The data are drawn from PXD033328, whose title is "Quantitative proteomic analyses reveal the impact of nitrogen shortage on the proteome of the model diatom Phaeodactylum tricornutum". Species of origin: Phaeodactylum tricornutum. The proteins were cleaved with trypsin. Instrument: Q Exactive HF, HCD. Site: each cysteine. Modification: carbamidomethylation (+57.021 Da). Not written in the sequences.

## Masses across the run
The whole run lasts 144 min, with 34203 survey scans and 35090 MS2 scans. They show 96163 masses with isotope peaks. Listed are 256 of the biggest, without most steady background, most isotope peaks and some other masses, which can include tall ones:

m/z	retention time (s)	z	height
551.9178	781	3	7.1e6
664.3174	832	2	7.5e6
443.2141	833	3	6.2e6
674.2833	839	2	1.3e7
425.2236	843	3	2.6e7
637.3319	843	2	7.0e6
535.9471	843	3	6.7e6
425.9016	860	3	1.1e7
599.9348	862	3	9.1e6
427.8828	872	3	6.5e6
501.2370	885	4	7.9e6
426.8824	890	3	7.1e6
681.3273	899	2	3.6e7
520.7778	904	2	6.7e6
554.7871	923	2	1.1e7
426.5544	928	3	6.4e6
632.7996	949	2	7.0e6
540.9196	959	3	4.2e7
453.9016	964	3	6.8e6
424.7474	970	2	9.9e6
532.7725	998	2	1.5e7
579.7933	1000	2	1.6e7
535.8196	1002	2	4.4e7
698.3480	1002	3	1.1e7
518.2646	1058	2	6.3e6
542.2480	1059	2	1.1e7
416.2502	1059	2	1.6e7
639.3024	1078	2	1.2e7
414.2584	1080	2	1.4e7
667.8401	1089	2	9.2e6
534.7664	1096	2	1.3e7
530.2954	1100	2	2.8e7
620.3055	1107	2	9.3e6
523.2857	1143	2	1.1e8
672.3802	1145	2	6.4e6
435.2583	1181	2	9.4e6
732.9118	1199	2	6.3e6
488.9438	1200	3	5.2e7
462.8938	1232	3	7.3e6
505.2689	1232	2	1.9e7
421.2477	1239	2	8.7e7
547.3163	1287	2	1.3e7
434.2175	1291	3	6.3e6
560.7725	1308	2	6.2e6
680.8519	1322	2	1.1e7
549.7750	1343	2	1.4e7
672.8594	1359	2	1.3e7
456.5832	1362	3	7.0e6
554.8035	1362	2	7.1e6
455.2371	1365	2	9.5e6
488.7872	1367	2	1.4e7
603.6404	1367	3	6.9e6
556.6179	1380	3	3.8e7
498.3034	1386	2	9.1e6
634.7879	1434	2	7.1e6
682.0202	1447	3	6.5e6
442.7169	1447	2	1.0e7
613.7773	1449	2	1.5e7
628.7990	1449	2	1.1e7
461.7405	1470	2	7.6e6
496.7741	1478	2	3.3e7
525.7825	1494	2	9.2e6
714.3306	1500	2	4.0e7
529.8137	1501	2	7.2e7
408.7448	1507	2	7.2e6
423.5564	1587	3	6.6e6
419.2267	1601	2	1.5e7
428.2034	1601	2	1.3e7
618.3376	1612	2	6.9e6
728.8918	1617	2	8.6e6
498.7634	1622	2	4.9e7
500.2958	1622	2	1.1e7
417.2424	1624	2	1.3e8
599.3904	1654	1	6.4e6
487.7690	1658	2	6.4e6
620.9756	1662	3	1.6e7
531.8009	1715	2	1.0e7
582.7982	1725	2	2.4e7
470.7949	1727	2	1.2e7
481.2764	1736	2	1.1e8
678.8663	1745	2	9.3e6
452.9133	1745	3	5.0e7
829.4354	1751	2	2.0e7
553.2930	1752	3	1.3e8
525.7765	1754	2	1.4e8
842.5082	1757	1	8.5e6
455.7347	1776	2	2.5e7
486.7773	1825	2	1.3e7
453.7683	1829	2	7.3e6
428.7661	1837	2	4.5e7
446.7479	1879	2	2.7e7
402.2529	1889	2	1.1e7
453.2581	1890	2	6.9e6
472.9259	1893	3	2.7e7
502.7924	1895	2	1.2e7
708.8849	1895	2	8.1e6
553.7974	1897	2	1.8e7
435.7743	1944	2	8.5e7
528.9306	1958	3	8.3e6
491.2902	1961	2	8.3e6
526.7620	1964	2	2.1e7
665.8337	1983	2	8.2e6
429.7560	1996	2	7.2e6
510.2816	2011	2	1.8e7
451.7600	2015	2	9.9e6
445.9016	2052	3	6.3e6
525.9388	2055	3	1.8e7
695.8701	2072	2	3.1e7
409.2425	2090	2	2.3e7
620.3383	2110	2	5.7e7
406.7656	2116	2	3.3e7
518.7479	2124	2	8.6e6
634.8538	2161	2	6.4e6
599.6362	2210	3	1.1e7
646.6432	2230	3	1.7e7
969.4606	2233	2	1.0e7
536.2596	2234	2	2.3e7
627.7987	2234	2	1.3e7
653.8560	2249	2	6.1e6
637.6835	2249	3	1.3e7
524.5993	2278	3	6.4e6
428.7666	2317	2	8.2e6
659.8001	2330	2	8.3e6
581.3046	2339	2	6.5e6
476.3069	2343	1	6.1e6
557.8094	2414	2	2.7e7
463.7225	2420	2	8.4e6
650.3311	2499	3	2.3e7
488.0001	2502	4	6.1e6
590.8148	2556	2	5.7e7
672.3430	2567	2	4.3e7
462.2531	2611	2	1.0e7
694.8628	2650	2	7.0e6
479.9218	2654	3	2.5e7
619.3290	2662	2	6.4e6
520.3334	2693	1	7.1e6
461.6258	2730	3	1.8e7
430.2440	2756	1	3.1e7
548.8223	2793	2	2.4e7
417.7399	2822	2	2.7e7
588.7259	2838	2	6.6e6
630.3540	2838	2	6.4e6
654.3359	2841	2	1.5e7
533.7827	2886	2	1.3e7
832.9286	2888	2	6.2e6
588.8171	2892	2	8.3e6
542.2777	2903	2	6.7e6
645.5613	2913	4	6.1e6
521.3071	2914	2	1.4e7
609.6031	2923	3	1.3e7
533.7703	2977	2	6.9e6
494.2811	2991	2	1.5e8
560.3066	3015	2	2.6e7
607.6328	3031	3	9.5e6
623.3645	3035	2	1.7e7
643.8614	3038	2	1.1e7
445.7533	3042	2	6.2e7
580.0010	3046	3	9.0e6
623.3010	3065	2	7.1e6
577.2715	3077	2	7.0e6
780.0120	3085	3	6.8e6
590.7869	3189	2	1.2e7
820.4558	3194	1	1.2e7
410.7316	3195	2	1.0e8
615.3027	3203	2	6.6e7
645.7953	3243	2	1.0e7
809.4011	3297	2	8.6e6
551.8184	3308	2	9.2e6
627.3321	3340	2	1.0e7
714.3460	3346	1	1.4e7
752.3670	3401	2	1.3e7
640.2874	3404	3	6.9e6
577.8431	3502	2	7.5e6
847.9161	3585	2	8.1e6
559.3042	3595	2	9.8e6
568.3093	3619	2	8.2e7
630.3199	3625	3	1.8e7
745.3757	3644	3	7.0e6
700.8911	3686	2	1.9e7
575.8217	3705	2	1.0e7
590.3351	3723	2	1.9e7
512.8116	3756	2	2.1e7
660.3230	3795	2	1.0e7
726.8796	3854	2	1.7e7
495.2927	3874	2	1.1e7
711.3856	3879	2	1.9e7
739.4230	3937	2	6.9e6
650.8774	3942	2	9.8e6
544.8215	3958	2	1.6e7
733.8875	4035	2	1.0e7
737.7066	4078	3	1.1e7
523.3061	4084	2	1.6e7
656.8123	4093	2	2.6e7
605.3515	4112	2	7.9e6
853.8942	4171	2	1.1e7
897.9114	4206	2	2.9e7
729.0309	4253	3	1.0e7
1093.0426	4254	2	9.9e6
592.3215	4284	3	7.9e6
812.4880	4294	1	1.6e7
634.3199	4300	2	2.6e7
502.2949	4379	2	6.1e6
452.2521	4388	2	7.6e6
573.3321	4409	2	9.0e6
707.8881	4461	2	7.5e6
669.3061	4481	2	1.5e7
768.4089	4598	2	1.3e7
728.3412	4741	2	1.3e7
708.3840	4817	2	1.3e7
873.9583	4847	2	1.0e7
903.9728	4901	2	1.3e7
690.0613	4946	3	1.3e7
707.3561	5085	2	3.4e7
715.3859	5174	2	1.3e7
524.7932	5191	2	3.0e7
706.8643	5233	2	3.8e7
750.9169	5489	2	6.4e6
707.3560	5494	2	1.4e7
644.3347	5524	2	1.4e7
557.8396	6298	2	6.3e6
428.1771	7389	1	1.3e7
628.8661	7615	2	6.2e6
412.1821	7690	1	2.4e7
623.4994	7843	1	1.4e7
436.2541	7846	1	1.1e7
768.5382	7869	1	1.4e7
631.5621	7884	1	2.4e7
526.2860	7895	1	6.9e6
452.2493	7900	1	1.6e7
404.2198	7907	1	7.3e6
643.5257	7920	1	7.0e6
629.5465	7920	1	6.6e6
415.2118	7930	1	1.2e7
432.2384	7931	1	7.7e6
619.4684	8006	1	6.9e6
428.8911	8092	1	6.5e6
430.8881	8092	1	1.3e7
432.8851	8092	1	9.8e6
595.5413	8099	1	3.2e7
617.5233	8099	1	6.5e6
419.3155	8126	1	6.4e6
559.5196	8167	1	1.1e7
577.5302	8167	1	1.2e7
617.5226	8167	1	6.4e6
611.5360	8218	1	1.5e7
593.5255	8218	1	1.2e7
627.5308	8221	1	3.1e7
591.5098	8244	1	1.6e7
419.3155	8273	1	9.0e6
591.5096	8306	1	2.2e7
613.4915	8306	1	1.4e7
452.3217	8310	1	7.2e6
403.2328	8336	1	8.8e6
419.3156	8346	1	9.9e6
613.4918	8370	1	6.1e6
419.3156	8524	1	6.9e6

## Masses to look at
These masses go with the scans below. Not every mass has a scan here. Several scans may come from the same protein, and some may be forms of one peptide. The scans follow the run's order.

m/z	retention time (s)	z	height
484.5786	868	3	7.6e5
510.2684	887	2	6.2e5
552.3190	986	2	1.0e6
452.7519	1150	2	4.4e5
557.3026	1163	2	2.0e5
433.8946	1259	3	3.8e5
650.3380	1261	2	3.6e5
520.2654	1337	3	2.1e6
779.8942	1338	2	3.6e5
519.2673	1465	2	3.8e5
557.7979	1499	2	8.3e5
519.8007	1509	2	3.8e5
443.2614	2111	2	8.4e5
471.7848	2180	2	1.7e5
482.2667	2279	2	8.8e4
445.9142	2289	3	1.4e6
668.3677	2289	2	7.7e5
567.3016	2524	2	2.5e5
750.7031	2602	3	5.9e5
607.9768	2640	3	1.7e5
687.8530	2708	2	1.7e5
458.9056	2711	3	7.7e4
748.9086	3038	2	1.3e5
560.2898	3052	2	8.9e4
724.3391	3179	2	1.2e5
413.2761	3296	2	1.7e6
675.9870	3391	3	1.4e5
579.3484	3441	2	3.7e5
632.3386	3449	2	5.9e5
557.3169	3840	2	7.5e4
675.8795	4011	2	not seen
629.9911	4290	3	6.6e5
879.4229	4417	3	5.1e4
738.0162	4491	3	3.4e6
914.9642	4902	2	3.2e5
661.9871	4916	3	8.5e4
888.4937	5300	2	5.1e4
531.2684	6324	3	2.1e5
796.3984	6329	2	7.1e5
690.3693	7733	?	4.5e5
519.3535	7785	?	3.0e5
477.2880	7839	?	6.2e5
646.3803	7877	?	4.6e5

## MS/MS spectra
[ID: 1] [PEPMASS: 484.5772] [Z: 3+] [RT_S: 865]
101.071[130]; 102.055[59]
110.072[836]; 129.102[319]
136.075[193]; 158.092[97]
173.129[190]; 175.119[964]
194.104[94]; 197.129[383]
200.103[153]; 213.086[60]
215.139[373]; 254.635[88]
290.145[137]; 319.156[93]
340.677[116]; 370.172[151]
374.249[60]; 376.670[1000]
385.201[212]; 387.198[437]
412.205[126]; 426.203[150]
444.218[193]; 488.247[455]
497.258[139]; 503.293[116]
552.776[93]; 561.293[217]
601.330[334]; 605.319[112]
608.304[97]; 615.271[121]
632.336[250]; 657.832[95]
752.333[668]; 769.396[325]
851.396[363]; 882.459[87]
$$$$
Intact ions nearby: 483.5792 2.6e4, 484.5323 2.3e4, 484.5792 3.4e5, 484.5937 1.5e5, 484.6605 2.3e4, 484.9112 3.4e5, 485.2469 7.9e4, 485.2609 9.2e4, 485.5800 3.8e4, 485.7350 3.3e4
Identified fragments:
175.12	y1
290.15	y2
387.20	y3
194.10	y3++
488.25	y4
601.33	y5
608.30	y10++
657.83	y11++
254.64	b4++
319.16	b5++
752.33	b6
376.67	b6++
851.40	b7
426.20	b7++
158.09	y1-NH3
370.17	y3-NH3
197.13	internal-IT-H2O
213.09	internal-PD
215.14	internal-IT
102.06	immonium E
110.07	immonium H
Proposed peptide: HVRDEDVITPDR
Probability: 90%
Alternatives: nothing close
Protein: CSD domain-containing protein (PHATRDRAFT_41601, B7GEN1)

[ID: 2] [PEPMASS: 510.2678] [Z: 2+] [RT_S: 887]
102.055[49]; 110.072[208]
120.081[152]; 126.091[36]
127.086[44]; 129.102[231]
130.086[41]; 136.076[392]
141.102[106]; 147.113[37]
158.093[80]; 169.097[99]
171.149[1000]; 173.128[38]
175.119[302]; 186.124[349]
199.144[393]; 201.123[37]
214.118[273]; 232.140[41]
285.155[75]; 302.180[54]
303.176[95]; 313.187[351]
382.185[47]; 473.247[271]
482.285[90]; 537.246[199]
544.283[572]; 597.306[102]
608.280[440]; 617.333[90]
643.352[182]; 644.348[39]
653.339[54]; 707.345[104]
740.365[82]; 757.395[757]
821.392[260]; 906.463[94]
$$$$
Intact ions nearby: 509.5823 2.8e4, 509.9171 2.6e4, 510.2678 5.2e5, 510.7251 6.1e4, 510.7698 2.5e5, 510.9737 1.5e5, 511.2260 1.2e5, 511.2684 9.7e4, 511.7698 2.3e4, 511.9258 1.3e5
Identified fragments:
175.12	y1
232.14	y2
303.18	y3
537.25	y5
608.28	y6
707.35	y7
821.39	y8
199.14	b2
313.19	b3
158.09	y1-NH3
473.25	y5-CH4SO
544.28	y6-CH4SO
643.35	y7-CH4SO
757.40	y8-CH4SO
171.15	a2
186.12	internal-VN-CO
214.12	internal-VN
285.16	internal-NVA
Proposed peptide: VVNVASM(+15.99)AGR
Probability: 99%
Alternatives: nothing close
Protein: Carbonyl reductase (PTTT1_LOCUS46517, A0A8J9X7L1)

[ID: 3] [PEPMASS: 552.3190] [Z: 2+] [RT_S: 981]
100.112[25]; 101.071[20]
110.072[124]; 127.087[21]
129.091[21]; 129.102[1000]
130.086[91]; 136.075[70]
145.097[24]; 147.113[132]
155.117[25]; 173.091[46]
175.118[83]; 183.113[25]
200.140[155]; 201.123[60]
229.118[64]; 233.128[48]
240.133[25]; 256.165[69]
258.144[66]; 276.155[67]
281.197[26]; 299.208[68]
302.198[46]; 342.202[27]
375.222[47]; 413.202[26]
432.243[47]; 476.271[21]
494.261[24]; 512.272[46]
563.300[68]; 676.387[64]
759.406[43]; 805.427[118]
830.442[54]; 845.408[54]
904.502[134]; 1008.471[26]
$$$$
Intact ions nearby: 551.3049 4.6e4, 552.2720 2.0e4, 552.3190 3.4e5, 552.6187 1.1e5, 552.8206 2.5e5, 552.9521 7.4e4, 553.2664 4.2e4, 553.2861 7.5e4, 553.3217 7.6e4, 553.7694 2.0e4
Identified fragments:
147.11	y1
276.16	y2
375.22	y3
476.27	y4
563.30	y5
676.39	y6
805.43	y7
904.50	y8
200.14	b2
299.21	b3
129.10	y1-H2O
130.09	y1-NH3
258.14	y2-H2O
183.11	b2-NH3
281.20	b3-H2O
342.20	internal-VEL
Proposed peptide: AKVELSTVEK
Probability: 99%
Alternatives: nothing close
Protein: Chaperone protein dnaK (dnaK, A0T0H7)

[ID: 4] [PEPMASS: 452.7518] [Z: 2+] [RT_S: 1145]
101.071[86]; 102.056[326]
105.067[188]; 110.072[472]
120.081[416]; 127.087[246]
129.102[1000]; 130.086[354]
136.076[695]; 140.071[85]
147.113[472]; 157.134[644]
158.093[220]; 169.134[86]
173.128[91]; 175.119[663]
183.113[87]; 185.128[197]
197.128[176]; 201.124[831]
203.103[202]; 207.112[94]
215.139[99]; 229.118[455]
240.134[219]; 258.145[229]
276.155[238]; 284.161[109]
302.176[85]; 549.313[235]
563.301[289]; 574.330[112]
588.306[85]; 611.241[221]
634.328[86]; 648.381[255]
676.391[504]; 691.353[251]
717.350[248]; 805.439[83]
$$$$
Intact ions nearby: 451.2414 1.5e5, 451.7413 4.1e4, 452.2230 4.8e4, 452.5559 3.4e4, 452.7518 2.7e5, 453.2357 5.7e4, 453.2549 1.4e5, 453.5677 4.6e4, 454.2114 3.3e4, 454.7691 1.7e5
Relative to scan 3, the neutral mass is about 199.13 Da lighter. Recurring here: scan 3's y1, y2, y5, y6 and y7.
Identified fragments:
147.11	y1
276.16	y2
563.30	y5
676.39	y6
805.44	y7
229.12	b2
129.10	y1-H2O
130.09	y1-NH3
258.15	y2-H2O
201.12	a2
102.06	immonium E
Proposed peptide: VELSTVEK
Probability: 98%
Alternatives: nothing close
Protein: Chaperone protein dnaK (dnaK, A0T0H7)

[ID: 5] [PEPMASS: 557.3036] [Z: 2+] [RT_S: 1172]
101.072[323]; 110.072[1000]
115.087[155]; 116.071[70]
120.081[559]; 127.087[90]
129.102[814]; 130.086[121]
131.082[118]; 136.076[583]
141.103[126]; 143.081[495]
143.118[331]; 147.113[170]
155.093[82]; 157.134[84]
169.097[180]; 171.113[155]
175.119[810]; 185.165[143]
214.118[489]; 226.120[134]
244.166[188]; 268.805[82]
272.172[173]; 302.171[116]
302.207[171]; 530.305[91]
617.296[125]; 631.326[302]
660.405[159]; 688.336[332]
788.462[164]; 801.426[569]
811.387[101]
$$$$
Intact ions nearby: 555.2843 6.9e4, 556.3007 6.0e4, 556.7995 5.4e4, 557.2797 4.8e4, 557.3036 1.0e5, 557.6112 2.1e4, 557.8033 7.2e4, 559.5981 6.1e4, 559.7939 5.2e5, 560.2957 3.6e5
Identified fragments:
175.12	y1
617.30	y5
688.34	y6
801.43	y7
143.08	b2
214.12	b3
115.09	a2
Proposed peptide: AAAVLANDNVR
Probability: 99%
Alternatives: nothing close
Protein: Nucleoside-diphosphate-sugar epimerases-like protein (PHATRDRAFT_49437, B7GAK9)

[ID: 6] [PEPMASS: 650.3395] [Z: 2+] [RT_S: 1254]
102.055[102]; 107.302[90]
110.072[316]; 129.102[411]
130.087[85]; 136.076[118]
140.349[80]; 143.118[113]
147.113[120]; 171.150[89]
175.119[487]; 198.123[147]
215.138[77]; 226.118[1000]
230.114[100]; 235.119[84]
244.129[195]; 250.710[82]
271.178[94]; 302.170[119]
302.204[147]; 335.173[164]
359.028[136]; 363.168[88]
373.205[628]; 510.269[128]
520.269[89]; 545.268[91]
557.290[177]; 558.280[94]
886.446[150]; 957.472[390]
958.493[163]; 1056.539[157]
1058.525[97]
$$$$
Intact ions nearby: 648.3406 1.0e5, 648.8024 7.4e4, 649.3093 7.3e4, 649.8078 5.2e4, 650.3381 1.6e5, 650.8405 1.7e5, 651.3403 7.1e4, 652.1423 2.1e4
Identified fragments:
147.11	y1
373.21	y3
510.27	y4
886.45	y7
957.47	y8
1056.54	y9
244.13	b3
129.10	y1-H2O
130.09	y1-NH3
520.27	y9-NH3++
226.12	b3-H2O
230.11	internal-TQ
235.12	internal-HP
102.06	immonium E
110.07	immonium H
Proposed peptide: GSVVATQFHPEK
Probability: 99%
Alternatives: nothing close
Protein: Imidazole glycerol phosphate synthase hisHF (PHATRDRAFT_19324, B7FVQ7)

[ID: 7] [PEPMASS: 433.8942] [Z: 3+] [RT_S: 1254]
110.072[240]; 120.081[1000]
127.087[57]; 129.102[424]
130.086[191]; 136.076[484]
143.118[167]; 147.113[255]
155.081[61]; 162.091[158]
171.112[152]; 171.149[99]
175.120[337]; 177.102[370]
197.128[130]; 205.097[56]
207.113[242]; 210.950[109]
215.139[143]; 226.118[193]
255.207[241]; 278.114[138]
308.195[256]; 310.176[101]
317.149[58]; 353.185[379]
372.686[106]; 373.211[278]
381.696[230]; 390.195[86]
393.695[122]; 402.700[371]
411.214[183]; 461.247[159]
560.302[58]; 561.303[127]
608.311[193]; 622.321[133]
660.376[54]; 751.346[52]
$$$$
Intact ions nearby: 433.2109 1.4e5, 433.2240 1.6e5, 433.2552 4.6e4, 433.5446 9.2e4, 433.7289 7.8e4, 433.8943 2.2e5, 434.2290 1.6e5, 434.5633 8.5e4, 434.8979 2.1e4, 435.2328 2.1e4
Identified fragments:
147.11	y1
373.21	y3
129.10	y1-H2O
130.09	y1-NH3
226.12	b3-H2O
110.07	immonium H
120.08	immonium F
Proposed peptide: GSVVATQFHPEK
Probability: 60%
Alternatives: nothing close
Protein: Imidazole glycerol phosphate synthase hisHF (PHATRDRAFT_19324, B7FVQ7), if the peptide is right

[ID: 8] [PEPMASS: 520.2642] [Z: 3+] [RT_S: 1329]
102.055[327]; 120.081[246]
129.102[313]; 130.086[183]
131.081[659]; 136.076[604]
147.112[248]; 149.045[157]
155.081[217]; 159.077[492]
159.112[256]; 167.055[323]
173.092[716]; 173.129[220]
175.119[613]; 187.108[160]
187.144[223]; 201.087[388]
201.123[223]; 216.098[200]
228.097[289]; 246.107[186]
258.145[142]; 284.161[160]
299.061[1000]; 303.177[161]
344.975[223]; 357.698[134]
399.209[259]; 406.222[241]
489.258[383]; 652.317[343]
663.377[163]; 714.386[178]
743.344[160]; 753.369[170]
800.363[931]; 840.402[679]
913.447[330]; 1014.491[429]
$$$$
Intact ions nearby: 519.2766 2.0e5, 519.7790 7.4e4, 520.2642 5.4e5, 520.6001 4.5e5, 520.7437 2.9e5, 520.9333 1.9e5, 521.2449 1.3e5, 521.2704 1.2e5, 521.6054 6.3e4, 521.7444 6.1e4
Identified fragments:
175.12	y1
399.21	y3
743.34	y6
800.36	y7
913.45	y8
1014.49	y9
187.11	b2
159.11	a2
228.10	internal-SSA-H2O
246.11	internal-SSA
102.06	immonium E
Proposed peptide: VSSASLTLGNTESHR
Probability: 99%
Alternatives: nothing close
Protein: Carbonyl reductase (PTTT1_LOCUS46517, A0A8J9X7L1)
Looks chimeric with: AESTYWQR (2+), giving b2 201.09, y2 303.18, y3 489.26, y4 652.32, y5 753.37, y6 840.40

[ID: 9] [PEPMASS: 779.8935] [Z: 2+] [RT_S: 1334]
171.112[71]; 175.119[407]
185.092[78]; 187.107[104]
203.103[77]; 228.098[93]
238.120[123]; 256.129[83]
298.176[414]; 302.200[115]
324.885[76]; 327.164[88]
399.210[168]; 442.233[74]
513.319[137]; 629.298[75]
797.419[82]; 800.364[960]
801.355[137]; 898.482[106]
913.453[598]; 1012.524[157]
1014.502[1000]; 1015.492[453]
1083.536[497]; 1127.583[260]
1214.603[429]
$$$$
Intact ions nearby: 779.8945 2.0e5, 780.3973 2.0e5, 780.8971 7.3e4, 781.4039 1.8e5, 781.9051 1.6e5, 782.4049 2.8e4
Same neutral mass as scan 8, at another charge and at about the same time. Recurring here: scan 8's b2, y1, y3, y7, y8 and y9.
Identified fragments:
175.12	y1
399.21	y3
629.30	y5
800.36	y7
913.45	y8
1014.50	y9
1127.58	y10
1214.60	y11
187.11	b2
256.13	b3-H2O
327.16	b4-H2O
171.11	internal-LG
Proposed peptide: VSSASLTLGNTESHR
Probability: 99%
Alternatives: nothing close
Protein: Carbonyl reductase (PTTT1_LOCUS46517, A0A8J9X7L1)

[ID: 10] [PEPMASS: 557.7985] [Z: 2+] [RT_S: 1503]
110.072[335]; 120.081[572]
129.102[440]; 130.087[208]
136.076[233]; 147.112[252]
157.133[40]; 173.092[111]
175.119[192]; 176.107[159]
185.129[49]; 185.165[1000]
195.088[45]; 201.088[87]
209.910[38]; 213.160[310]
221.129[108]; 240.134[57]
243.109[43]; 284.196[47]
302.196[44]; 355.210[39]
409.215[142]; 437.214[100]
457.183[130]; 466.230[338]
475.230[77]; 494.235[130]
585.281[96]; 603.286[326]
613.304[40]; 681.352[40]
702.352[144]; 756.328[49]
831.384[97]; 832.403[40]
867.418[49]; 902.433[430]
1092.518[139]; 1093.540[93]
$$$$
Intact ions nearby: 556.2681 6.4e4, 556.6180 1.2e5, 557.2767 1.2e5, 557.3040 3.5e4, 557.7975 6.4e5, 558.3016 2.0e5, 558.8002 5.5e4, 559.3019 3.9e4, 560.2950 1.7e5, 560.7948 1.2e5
Identified fragments:
147.11	y1
409.22	y3
466.23	y4
603.29	y5
702.35	y6
831.38	y7
902.43	y8
213.16	b2
284.20	b3
129.10	y1-H2O
130.09	y1-NH3
585.28	y5-H2O
185.17	a2
157.13	internal-IA-CO
173.09	internal-AE-CO
185.13	internal-IA
195.09	internal-HG
201.09	internal-AE
437.21	internal-AEVH
457.18	internal-HGFD
110.07	immonium H
120.08	immonium F
Proposed peptide: VIAEVHGFDK
Probability: 99%
Alternatives: nothing close
Protein: Uncharacterized protein (PTTT1_LOCUS32758, A0A8J9SCQ9)

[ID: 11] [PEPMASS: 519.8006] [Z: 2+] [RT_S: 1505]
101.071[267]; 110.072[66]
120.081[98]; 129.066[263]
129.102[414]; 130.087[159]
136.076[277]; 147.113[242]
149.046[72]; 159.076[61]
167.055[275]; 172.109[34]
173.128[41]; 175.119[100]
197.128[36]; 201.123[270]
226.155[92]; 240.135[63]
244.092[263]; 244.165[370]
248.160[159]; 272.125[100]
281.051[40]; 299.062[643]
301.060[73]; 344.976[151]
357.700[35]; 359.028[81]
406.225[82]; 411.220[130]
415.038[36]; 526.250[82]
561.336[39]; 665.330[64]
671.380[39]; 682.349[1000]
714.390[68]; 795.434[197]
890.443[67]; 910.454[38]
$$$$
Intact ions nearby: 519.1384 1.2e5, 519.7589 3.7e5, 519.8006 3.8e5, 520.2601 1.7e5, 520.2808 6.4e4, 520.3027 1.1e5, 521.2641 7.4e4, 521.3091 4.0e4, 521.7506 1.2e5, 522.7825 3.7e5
Identified fragments:
147.11	y1
244.17	y2
714.39	y6
357.70	y6++
682.35	b6
795.43	b7
129.10	y1-H2O
130.09	y1-NH3
226.16	y2-H2O
665.33	b6-NH3
Proposed peptide: RPAELDLPK
Probability: 98%
Alternatives: nothing close
Protein: Uncharacterized protein (PHATRDRAFT_34096, B7FUQ4)
Looks chimeric with: GADLGVDYTK (2+), giving b2 129.07, b3 244.09, y2 248.16, y3 411.22, y4 526.25, y8 910.45

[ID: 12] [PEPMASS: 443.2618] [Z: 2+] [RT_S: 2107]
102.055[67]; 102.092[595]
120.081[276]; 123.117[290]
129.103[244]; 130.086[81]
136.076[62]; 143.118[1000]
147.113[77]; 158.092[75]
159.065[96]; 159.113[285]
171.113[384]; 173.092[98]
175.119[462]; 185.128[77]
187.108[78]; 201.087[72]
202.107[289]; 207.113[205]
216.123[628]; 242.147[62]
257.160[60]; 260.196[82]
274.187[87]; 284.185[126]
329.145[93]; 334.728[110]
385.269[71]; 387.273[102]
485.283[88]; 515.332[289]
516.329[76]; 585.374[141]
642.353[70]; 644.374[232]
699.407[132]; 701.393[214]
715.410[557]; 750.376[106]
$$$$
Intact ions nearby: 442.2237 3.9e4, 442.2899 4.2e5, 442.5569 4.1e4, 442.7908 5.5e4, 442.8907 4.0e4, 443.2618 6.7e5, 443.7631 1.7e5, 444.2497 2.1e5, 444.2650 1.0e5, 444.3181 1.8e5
Identified fragments:
175.12	y1
274.19	y2
387.27	y3
515.33	y4
644.37	y5
715.41	y6
171.11	b2
242.15	b3
158.09	y1-NH3
257.16	y2-NH3
143.12	a2
173.09	internal-AE-CO
185.13	internal-LA
201.09	internal-AE
329.15	internal-AEQ
102.06	immonium E
Proposed peptide: GLAEQLVR
Probability: 99%
Alternatives: nothing close
Protein: N-acetyltransferase domain-containing protein (PTTT1_LOCUS32691, A0A8J9TR79)

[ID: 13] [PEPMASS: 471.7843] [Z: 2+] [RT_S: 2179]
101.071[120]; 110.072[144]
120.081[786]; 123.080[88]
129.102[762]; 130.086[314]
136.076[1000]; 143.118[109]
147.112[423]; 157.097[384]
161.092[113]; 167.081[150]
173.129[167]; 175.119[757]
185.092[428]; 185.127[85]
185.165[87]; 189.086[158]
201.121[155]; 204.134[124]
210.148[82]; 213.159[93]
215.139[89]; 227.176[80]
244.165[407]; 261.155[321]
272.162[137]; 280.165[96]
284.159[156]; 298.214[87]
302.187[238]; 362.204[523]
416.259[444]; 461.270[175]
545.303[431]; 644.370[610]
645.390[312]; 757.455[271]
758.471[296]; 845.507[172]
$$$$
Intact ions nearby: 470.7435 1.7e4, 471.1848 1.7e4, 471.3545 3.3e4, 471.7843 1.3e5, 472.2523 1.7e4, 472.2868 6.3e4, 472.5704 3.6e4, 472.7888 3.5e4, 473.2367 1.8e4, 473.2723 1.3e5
Identified fragments:
147.11	y1
204.13	y2
261.16	y3
362.20	y4
461.27	y5
645.39	y7
758.47	y8
845.51	y9
185.09	b2
129.10	y1-H2O
130.09	y1-NH3
167.08	b2-H2O
280.17	b3-H2O
157.10	a2
272.16	internal-SIA
298.21	internal-IAL
Proposed peptide: PSIALVTGGK
Probability: 99%
Alternatives: nothing close
Protein: NAD(P)-binding protein (PTTT1_LOCUS8680, A0A8J9SQ72)

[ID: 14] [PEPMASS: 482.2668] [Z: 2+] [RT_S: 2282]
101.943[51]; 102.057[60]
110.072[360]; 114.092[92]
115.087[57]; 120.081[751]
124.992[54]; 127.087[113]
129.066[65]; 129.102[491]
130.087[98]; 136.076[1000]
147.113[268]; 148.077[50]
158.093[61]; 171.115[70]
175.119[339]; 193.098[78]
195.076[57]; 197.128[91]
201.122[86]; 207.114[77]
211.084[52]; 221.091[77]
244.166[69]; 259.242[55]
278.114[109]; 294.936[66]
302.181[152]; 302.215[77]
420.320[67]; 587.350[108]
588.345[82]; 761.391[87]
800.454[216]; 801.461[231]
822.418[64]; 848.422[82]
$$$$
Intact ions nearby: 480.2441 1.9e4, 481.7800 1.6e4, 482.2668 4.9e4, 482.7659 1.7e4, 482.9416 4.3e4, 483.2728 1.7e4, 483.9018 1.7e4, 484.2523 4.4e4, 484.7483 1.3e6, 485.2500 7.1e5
Identified fragments:
175.12	y1
587.35	y5
800.45	y8
221.09	b2
278.11	b3
158.09	y1-NH3
193.10	a2
136.08	immonium Y
Proposed peptide: YGGVLEAVR
Probability: 95%
Alternatives: nothing close
Protein: Myosin D (C6JVY6)

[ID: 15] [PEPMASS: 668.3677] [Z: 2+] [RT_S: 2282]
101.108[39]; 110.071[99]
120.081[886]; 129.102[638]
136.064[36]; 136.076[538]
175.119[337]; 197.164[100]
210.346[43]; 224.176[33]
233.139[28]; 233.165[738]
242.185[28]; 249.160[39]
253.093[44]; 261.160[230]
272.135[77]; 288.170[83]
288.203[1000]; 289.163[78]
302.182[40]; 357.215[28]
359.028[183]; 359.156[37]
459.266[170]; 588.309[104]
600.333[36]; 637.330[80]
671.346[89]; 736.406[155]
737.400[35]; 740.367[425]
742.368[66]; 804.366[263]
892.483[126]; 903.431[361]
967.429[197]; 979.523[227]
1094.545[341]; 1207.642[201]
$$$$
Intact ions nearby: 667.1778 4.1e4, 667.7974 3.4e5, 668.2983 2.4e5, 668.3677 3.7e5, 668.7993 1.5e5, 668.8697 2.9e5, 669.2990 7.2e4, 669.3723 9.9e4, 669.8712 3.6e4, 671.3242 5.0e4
Identified fragments:
175.12	y1
288.20	y2
637.33	y5
736.41	y6
892.48	y8
979.52	y9
1094.55	y10
1207.64	y11
242.19	b2
357.22	b3
600.33	b6
224.18	b2-H2O
101.11	a1
359.16	internal-DSGV
136.08	immonium Y
Proposed peptide: KLDSGVVYADIR
Probability: 99%
Alternatives: nothing close
Protein: peptidylprolyl isomerase (PTTT1_LOCUS1985, A0A8J9RY31)

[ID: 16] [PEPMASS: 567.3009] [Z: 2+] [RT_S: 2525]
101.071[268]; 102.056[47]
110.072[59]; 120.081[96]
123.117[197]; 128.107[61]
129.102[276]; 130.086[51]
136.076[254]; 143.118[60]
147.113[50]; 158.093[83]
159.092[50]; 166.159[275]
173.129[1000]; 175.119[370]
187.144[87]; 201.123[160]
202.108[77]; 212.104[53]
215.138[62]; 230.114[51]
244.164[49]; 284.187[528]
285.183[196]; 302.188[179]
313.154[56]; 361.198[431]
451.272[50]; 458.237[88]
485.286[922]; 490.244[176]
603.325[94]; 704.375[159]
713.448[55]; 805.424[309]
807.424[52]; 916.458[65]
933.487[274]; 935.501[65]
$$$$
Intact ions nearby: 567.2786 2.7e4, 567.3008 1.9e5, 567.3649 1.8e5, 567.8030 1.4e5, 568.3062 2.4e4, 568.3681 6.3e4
Identified fragments:
175.12	y1
361.20	y2
490.24	y3
603.33	y4
704.38	y5
805.42	y6
933.49	y7
201.12	b2
158.09	y1-NH3
916.46	y7-NH3
458.24	y7-H2O++
173.13	a2
187.14	internal-TI-CO
212.10	internal-QT-H2O
215.14	internal-TI
230.11	internal-QT
101.07	immonium Q
102.06	immonium E
159.09	immonium W
Proposed peptide: TVQTTIEWR
Probability: 99%
Alternatives: nothing close
Protein: Uncharacterized protein (PHATRDRAFT_34096, B7FUQ4)

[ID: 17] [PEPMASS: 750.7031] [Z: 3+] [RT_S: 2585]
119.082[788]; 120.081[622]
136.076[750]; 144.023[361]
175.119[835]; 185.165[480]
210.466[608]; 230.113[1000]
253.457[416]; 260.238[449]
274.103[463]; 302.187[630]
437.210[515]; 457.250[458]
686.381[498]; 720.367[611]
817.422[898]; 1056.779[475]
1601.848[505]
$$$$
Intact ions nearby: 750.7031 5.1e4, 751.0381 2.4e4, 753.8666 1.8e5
Identified fragments:
175.12	y1
720.37	y14++
817.42	y16++
230.11	b2
274.10	internal-ESG
Proposed peptide: TQLNCPPAAESGDSHGNLLLR
Probability: 90%
Alternatives: nothing close
Protein: Uncharacterized protein (PTTT1_LOCUS32758, A0A8J9SCQ9)

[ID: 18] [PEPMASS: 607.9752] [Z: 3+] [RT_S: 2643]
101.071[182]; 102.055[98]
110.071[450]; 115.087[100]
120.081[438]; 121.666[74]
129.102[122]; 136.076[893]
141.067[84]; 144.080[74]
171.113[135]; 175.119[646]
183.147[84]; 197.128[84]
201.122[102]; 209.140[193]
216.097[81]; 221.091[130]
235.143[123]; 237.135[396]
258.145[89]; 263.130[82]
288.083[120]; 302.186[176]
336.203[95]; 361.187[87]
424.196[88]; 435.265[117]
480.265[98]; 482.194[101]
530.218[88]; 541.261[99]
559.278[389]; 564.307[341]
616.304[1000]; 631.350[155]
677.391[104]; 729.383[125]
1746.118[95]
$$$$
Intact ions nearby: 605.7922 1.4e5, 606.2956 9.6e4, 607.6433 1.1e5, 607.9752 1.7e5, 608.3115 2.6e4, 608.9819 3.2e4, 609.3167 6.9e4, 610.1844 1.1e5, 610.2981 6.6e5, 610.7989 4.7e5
Identified fragments:
175.12	y1
361.19	y3
559.28	y5
616.30	y6
729.38	y7
237.14	b2
336.20	b3
435.27	b4
564.31	b5
677.39	b6
209.14	a2
171.11	internal-LG
288.08	internal-GDD
101.07	immonium Q
102.06	immonium E
110.07	immonium H
Proposed peptide: HVVVELGDDQLGPTGER picked at isotope +1
Probability: 98%
Alternatives: nothing close
Protein: Imidazole glycerol phosphate synthase hisHF (PHATRDRAFT_19324, B7FVQ7)

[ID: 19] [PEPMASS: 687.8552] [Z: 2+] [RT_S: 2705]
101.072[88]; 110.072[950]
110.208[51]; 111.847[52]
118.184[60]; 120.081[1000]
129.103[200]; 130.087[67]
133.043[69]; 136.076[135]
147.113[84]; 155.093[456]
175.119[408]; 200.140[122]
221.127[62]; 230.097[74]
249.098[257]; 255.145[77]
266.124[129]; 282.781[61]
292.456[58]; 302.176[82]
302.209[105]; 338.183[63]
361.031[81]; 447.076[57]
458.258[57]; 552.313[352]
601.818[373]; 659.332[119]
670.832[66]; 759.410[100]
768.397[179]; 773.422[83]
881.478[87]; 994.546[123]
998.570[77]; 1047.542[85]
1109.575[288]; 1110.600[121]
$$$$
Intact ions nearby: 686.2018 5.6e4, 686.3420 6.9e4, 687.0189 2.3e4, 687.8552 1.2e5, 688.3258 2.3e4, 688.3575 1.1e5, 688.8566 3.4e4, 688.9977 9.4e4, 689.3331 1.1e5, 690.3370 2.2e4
Identified fragments:
175.12	y1
338.18	y2
552.31	y4
768.40	y6
881.48	y7
994.55	y8
1109.58	y9
266.12	b2
249.10	b2-NH3
101.07	immonium Q
110.07	immonium H
136.08	immonium Y
Proposed peptide: HQDLITDTIYR
Probability: 99%
Alternatives: nothing close
Protein: Fe2OG dioxygenase domain-containing protein (PTTT1_LOCUS44604, A0A8J9SGU8)

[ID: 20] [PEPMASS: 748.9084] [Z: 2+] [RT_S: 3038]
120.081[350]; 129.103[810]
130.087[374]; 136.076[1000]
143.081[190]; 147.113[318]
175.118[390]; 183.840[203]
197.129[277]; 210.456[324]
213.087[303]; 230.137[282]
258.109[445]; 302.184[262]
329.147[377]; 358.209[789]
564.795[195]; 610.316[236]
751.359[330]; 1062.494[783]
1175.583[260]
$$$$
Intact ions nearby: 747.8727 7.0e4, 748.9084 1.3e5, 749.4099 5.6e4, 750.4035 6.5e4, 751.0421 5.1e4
Identified fragments:
147.11	y1
358.21	y3
143.08	b2
258.11	b3
329.15	b4
129.10	y1-H2O
130.09	y1-NH3
Proposed peptide: AADAVASLQAQLPNK
Probability: 90%
Alternatives: nothing close
Protein: Carbonyl reductase (PTTT1_LOCUS46517, A0A8J9X7L1)

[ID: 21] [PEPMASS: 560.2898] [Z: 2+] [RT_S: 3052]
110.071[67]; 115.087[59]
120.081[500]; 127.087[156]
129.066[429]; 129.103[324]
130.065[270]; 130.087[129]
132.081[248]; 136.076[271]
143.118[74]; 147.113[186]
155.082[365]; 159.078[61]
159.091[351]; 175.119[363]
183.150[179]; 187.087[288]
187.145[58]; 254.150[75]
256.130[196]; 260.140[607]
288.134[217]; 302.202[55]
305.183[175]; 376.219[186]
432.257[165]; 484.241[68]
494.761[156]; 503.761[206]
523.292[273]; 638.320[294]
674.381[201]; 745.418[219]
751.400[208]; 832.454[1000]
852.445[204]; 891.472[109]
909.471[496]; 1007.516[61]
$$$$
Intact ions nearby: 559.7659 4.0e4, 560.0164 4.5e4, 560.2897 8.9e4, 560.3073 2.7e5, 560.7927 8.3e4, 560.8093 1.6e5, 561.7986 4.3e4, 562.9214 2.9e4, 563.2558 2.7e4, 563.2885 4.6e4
Identified fragments:
175.12	y1
432.26	y4
674.38	y6
745.42	y7
832.45	y8
288.13	b2
260.14	a2
159.09	immonium W
Proposed peptide: TWSALEVASR
Probability: 90%
Alternatives: nothing close
Protein: Imidazole glycerol phosphate synthase hisHF (PHATRDRAFT_19324, B7FVQ7)
Looks chimeric with: LPGTIDFAGTK (2+), giving y1 147.11, y3 305.18, y4 376.22, y5 523.29, y7 751.40, y8 852.45, y9 909.47

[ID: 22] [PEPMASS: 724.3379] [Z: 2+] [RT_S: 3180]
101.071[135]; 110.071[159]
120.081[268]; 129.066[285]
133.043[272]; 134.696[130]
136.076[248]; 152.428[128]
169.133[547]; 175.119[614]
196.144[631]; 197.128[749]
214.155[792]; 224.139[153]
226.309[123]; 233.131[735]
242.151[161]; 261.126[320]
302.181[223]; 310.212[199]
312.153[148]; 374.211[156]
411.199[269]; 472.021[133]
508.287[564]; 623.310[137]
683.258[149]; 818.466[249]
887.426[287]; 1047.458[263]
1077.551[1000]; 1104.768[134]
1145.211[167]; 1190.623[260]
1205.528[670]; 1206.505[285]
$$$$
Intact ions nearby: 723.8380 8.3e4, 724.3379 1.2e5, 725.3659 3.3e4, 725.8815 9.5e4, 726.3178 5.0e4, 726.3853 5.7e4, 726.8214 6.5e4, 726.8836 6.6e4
Identified fragments:
175.12	y1
508.29	y4
623.31	y5
887.43	y7
1047.46	y8
1205.53	y10
242.15	b2
224.14	b2-H2O
312.15	b3-NH3
101.07	a1
214.16	a2
120.08	immonium F
133.04	immonium C(cam)
136.08	immonium Y
Proposed peptide: QISACYTDFSVR picked at isotope +1
Probability: 99%
Alternatives: nothing close
Protein: Uncharacterized protein (PHATRDRAFT_48248, B7G6H4)

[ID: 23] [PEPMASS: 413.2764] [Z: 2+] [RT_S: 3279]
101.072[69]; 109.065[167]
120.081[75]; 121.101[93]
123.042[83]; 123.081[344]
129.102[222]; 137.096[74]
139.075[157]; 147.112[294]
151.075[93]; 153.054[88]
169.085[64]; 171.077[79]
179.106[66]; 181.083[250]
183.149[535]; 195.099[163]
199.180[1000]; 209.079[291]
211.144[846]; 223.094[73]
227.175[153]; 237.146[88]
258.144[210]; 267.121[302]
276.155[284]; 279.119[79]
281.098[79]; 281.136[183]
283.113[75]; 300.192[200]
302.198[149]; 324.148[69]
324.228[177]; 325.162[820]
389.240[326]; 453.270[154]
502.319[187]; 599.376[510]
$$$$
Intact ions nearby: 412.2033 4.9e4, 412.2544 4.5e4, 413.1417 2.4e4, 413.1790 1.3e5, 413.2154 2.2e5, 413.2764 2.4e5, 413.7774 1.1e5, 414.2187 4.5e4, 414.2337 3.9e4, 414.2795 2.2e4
Identified fragments:
147.11	y1
276.16	y2
389.24	y3
502.32	y4
599.38	y5
300.19	y5++
227.18	b2
324.23	b3
129.10	y1-H2O
258.14	y2-H2O
199.18	a2
453.27	internal-PLIE
Proposed peptide: LLPLIEK
Probability: 75%
Alternatives: LIPILEK - 20%
These differ only by I and L, which have the same mass.
Protein: Carbonyl reductase (PTTT1_LOCUS46517, A0A8J9X7L1)

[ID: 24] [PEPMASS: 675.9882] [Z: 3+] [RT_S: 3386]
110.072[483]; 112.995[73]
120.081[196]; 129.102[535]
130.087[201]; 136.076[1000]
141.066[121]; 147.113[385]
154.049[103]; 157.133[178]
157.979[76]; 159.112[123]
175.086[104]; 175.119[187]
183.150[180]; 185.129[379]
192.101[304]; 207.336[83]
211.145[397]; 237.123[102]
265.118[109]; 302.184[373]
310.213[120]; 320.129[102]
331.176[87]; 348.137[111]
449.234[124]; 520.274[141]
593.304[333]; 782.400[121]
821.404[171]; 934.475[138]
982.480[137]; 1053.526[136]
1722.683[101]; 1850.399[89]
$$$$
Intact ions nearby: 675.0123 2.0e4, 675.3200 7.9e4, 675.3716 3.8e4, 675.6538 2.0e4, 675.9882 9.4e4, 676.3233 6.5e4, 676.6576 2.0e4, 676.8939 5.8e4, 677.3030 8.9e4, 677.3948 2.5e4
Identified fragments:
147.11	y1
449.23	y5
520.27	y6
782.40	y8
982.48	y10
1053.53	y11
129.10	y1-H2O
130.09	y1-NH3
159.11	a2
110.07	immonium H
136.08	immonium Y
Proposed peptide: VSM(+15.99)GSDAVHAAEAYVASGGTK picked at isotope +2
Probability: 90%
Alternatives: nothing close
Protein: Imidazole glycerol phosphate synthase hisHF (PHATRDRAFT_19324, B7FVQ7)

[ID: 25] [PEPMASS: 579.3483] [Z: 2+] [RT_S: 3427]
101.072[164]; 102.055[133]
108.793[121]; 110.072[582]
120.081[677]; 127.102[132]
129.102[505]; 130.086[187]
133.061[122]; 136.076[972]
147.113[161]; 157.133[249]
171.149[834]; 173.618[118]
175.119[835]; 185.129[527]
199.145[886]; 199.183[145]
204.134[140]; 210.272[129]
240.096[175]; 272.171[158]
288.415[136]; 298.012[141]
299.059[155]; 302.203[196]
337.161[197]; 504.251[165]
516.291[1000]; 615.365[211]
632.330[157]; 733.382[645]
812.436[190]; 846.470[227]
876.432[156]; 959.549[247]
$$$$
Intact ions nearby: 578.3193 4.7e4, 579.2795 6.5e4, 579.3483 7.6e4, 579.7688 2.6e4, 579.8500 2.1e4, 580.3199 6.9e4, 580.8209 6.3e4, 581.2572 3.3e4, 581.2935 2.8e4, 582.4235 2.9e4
Identified fragments:
175.12	y1
632.33	y6
733.38	y7
846.47	y8
959.55	y9
199.15	b2
171.15	a2
Proposed peptide: VVLLTSVGVDR
Probability: 99%
Alternatives: nothing close
Protein: Nucleoside-diphosphate-sugar epimerases-like protein (PHATRDRAFT_49437, B7GAK9)

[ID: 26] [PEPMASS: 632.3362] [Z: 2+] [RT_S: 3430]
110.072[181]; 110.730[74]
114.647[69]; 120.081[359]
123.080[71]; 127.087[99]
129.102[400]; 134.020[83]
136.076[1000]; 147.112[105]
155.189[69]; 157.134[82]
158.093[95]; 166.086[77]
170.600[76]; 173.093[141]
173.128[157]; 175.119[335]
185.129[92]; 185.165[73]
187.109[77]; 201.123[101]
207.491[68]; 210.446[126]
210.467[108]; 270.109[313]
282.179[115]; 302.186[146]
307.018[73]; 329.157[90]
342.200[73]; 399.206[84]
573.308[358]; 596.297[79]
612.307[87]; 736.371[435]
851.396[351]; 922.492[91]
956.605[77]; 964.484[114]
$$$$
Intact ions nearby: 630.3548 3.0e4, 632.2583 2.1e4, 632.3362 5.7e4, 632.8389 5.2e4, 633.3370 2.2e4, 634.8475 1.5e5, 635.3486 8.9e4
Identified fragments:
175.12	y1
573.31	y6
736.37	y7
851.40	y8
964.48	y9
187.11	b2
158.09	y1-NH3
282.18	b3-H2O
173.13	internal-SL-CO
201.12	internal-SL
342.20	internal-LLD
136.08	immonium Y
Proposed peptide: VSLLDYGAGNVR
Probability: 99%
Alternatives: nothing close
Protein: Imidazole glycerol phosphate synthase hisHF (PHATRDRAFT_19324, B7FVQ7)

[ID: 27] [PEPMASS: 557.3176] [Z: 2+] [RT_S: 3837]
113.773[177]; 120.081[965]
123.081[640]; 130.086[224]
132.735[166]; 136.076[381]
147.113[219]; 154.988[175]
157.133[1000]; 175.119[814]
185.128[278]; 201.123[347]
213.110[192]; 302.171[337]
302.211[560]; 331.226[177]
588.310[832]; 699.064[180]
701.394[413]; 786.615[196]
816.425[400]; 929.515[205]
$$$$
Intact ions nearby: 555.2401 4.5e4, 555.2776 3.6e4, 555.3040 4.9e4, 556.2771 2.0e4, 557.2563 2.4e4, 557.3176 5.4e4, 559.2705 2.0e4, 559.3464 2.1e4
Identified fragments:
175.12	y1
588.31	y5
701.39	y6
816.43	y7
185.13	b2
157.13	a2
Proposed peptide: ALIDLGIQDR
Probability: 99%
Alternatives: nothing close
Protein: SAM-dependent MTase RsmB/NOP-type domain-containing protein (PHATRDRAFT_48154, B7G664)

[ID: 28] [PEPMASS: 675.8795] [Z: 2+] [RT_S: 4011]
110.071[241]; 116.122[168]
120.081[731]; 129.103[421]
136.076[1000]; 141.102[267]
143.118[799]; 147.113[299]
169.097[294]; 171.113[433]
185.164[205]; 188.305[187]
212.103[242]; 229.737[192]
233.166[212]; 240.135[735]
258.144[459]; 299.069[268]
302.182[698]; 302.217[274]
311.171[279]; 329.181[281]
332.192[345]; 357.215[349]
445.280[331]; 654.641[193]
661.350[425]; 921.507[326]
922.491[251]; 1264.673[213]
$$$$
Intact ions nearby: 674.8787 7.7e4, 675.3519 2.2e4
Identified fragments:
147.11	y1
332.19	y3
445.28	y4
661.35	y6
921.51	y8
171.11	b2
258.14	b3
329.18	b4
129.10	y1-H2O
240.14	b3-H2O
311.17	b4-H2O
143.12	a2
120.08	immonium F
Proposed peptide: VASAVFITDLQGK picked at isotope +2
Probability: 99%
Alternatives: nothing close
Protein: Uncharacterized protein (PTTT1_LOCUS54292, A0A8J9SI15)

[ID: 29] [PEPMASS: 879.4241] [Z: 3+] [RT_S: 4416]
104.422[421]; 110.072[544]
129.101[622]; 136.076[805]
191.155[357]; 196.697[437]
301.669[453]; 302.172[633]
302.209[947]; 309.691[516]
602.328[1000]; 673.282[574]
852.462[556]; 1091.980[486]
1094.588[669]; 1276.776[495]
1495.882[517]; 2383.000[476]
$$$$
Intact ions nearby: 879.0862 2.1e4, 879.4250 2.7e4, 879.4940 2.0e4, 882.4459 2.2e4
Identified fragments:
602.33	y5
301.67	y5++
852.46	y7
1094.59	y9
110.07	immonium H
302.17	y5++ 13C
Proposed peptide: SEM(+15.99)FSTAVDNQTNVEIHILQGER picked at isotope +2
Probability: 55%
Alternatives: nothing close
Protein: Chaperone protein dnaK (dnaK, A0T0H7), if the peptide is right

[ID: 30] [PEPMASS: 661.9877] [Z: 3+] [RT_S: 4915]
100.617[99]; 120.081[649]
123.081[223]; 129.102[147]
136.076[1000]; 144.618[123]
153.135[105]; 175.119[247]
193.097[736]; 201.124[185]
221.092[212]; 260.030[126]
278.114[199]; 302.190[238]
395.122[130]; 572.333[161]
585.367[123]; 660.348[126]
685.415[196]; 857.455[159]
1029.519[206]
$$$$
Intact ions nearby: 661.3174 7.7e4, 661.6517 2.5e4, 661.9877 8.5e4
Identified fragments:
175.12	y1
572.33	y4
685.42	y5
857.46	y7
1029.52	y9
221.09	b2
278.11	b3
193.10	a2
120.08	immonium F
136.08	immonium Y
Proposed peptide: GYGFITADGAGDGDIFLHR picked at isotope +2
Probability: 90%
Alternatives: nothing close
Protein: CSD domain-containing protein (PHATRDRAFT_41601, B7GEN1)

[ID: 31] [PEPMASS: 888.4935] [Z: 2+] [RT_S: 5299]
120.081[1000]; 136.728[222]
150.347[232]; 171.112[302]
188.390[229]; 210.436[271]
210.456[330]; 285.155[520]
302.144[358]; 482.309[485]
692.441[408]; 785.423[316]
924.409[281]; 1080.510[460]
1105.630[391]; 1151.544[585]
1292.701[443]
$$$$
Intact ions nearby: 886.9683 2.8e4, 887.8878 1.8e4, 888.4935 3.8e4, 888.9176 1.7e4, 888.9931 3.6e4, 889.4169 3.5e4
Identified fragments:
482.31	y4
692.44	y6
1105.63	y10
171.11	b2
285.16	b3
Proposed peptide: AVNVTWINGEPIPPLR
Probability: 90%
Alternatives: nothing close
Protein: CSD domain-containing protein (PHATRDRAFT_41601, B7GEN1)

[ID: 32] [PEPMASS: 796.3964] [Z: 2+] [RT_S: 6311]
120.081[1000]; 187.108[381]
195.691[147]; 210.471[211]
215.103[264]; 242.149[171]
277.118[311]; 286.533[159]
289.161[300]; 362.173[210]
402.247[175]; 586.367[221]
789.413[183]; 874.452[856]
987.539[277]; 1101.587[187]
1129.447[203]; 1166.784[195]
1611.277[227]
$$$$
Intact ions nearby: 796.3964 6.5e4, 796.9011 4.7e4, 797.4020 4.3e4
Identified fragments:
289.16	y2
402.25	y3
586.37	y5
874.45	y7
987.54	y8
1101.59	y9
215.10	b2
362.17	b3
187.11	a2
277.12	internal-FE
120.08	immonium F
Proposed peptide: DVFENLCQALINR
Probability: 99%
Alternatives: nothing close
Protein: Chaperone protein dnaK (dnaK, A0T0H7)

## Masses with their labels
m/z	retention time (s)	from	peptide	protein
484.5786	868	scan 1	HVRDEDVITPDR	CSD domain-containing protein (B7GEN1)
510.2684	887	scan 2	VVNVASM(+15.99)AGR	Carbonyl reductase (A0A8J9X7L1)
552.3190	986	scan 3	AKVELSTVEK	dnaK
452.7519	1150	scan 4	VELSTVEK	dnaK
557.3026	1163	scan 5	AAAVLANDNVR	Nucleoside-diphosphate-sugar epimerases-like protein (B7GAK9)
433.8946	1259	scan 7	GSVVATQFHPEK (uncertain)	Imidazole glycerol phosphate synthase hisHF (B7FVQ7), if the peptide is right
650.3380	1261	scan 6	GSVVATQFHPEK	Imidazole glycerol phosphate synthase hisHF (B7FVQ7)
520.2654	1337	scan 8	VSSASLTLGNTESHR	Carbonyl reductase (A0A8J9X7L1)
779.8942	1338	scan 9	VSSASLTLGNTESHR	Carbonyl reductase (A0A8J9X7L1)
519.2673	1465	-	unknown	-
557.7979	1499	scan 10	VIAEVHGFDK	Uncharacterized protein (A0A8J9SCQ9)
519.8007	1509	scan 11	RPAELDLPK	Uncharacterized protein (B7FUQ4)
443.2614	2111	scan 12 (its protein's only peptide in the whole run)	GLAEQLVR	N-acetyltransferase domain-containing protein (A0A8J9TR79) (rests on one peptide)
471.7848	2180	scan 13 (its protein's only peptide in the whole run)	PSIALVTGGK	NAD(P)-binding protein (A0A8J9SQ72) (rests on one peptide)
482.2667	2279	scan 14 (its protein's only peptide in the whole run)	YGGVLEAVR	Myosin D (C6JVY6) (rests on one peptide)
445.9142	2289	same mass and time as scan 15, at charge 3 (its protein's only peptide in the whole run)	KLDSGVVYADIR	peptidylprolyl isomerase (A0A8J9RY31) (rests on one peptide)
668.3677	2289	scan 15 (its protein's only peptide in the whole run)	KLDSGVVYADIR	peptidylprolyl isomerase (A0A8J9RY31) (rests on one peptide)
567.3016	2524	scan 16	TVQTTIEWR	Uncharacterized protein (B7FUQ4)
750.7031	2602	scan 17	TQLNCPPAAESGDSHGNLLLR	Uncharacterized protein (A0A8J9SCQ9)
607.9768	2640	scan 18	HVVVELGDDQLGPTGER picked at isotope +1	Imidazole glycerol phosphate synthase hisHF (B7FVQ7)
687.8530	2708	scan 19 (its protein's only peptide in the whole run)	HQDLITDTIYR	Fe2OG dioxygenase domain-containing protein (A0A8J9SGU8) (rests on one peptide)
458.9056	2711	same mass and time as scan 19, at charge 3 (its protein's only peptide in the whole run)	HQDLITDTIYR	Fe2OG dioxygenase domain-containing protein (A0A8J9SGU8) (rests on one peptide)
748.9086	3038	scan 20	AADAVASLQAQLPNK	Carbonyl reductase (A0A8J9X7L1)
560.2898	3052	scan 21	TWSALEVASR	Imidazole glycerol phosphate synthase hisHF (B7FVQ7)
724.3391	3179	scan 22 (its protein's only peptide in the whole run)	QISACYTDFSVR picked at isotope +1	Uncharacterized protein (B7G6H4) (rests on one peptide)
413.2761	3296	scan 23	LLPLIEK (I or L uncertain)	Carbonyl reductase (A0A8J9X7L1)
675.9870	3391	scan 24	VSM(+15.99)GSDAVHAAEAYVASGGTK picked at isotope +2	Imidazole glycerol phosphate synthase hisHF (B7FVQ7)
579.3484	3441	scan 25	VVLLTSVGVDR	Nucleoside-diphosphate-sugar epimerases-like protein (B7GAK9)
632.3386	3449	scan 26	VSLLDYGAGNVR	Imidazole glycerol phosphate synthase hisHF (B7FVQ7)
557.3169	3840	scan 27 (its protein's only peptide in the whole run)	ALIDLGIQDR	SAM-dependent MTase RsmB/NOP-type domain-containing protein (B7G664) (rests on one peptide)
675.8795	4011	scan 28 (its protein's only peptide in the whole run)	VASAVFITDLQGK picked at isotope +2	Uncharacterized protein (A0A8J9SI15) (rests on one peptide)
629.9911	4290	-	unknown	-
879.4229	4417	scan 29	SEM(+15.99)FSTAVDNQTNVEIHILQGER picked at isotope +2 (uncertain)	dnaK, if the peptide is right
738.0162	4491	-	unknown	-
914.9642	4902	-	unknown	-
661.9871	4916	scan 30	GYGFITADGAGDGDIFLHR picked at isotope +2	CSD domain-containing protein (B7GEN1)
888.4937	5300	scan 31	AVNVTWINGEPIPPLR	CSD domain-containing protein (B7GEN1)
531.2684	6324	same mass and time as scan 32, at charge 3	DVFENLCQALINR	dnaK
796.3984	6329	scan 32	DVFENLCQALINR	dnaK
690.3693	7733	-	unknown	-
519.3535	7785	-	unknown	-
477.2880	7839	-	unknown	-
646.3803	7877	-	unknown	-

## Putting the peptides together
- Scans 1, 30 and 31: 3 peptides of CSD domain-containing protein (PHATRDRAFT_41601, B7GEN1). These scans cover residues 45-63, 101-116 and 200-211 of its 297 residues.
- Scans 2, 8, 9, 20 and 23: 4 peptides of Carbonyl reductase (PTTT1_LOCUS46517, A0A8J9X7L1). These scans cover residues 46-60, 63-77, 131-137 and 143-152 of its 277 residues.
- Scans 3, 4 and 32: 3 peptides of Chaperone protein dnaK (dnaK, A0T0H7). These scans cover residues 264-273 and 298-310 of its 613 residues. Scan 29 may belong here too.
- Scans 5 and 25: 2 peptides of Nucleoside-diphosphate-sugar epimerases-like protein (PHATRDRAFT_49437, B7GAK9). These scans cover residues 93-103 and 171-181 of its 308 residues.
- Scans 6, 18, 21, 24 and 26: 5 peptides of Imidazole glycerol phosphate synthase hisHF (PHATRDRAFT_19324, B7FVQ7). These scans cover residues 6-17, 186-197, 342-351, 360-380 and 419-435 of its 554 residues. Scan 7 may belong here too.
- Scans 10 and 17: 2 peptides of Uncharacterized protein (PTTT1_LOCUS32758, A0A8J9SCQ9). These scans cover residues 40-49 and 57-77 of its 142 residues.
- Scans 11 and 16: 2 peptides of Uncharacterized protein (PHATRDRAFT_34096, B7FUQ4). These scans cover residues 244-252 and 410-418 of its 929 residues.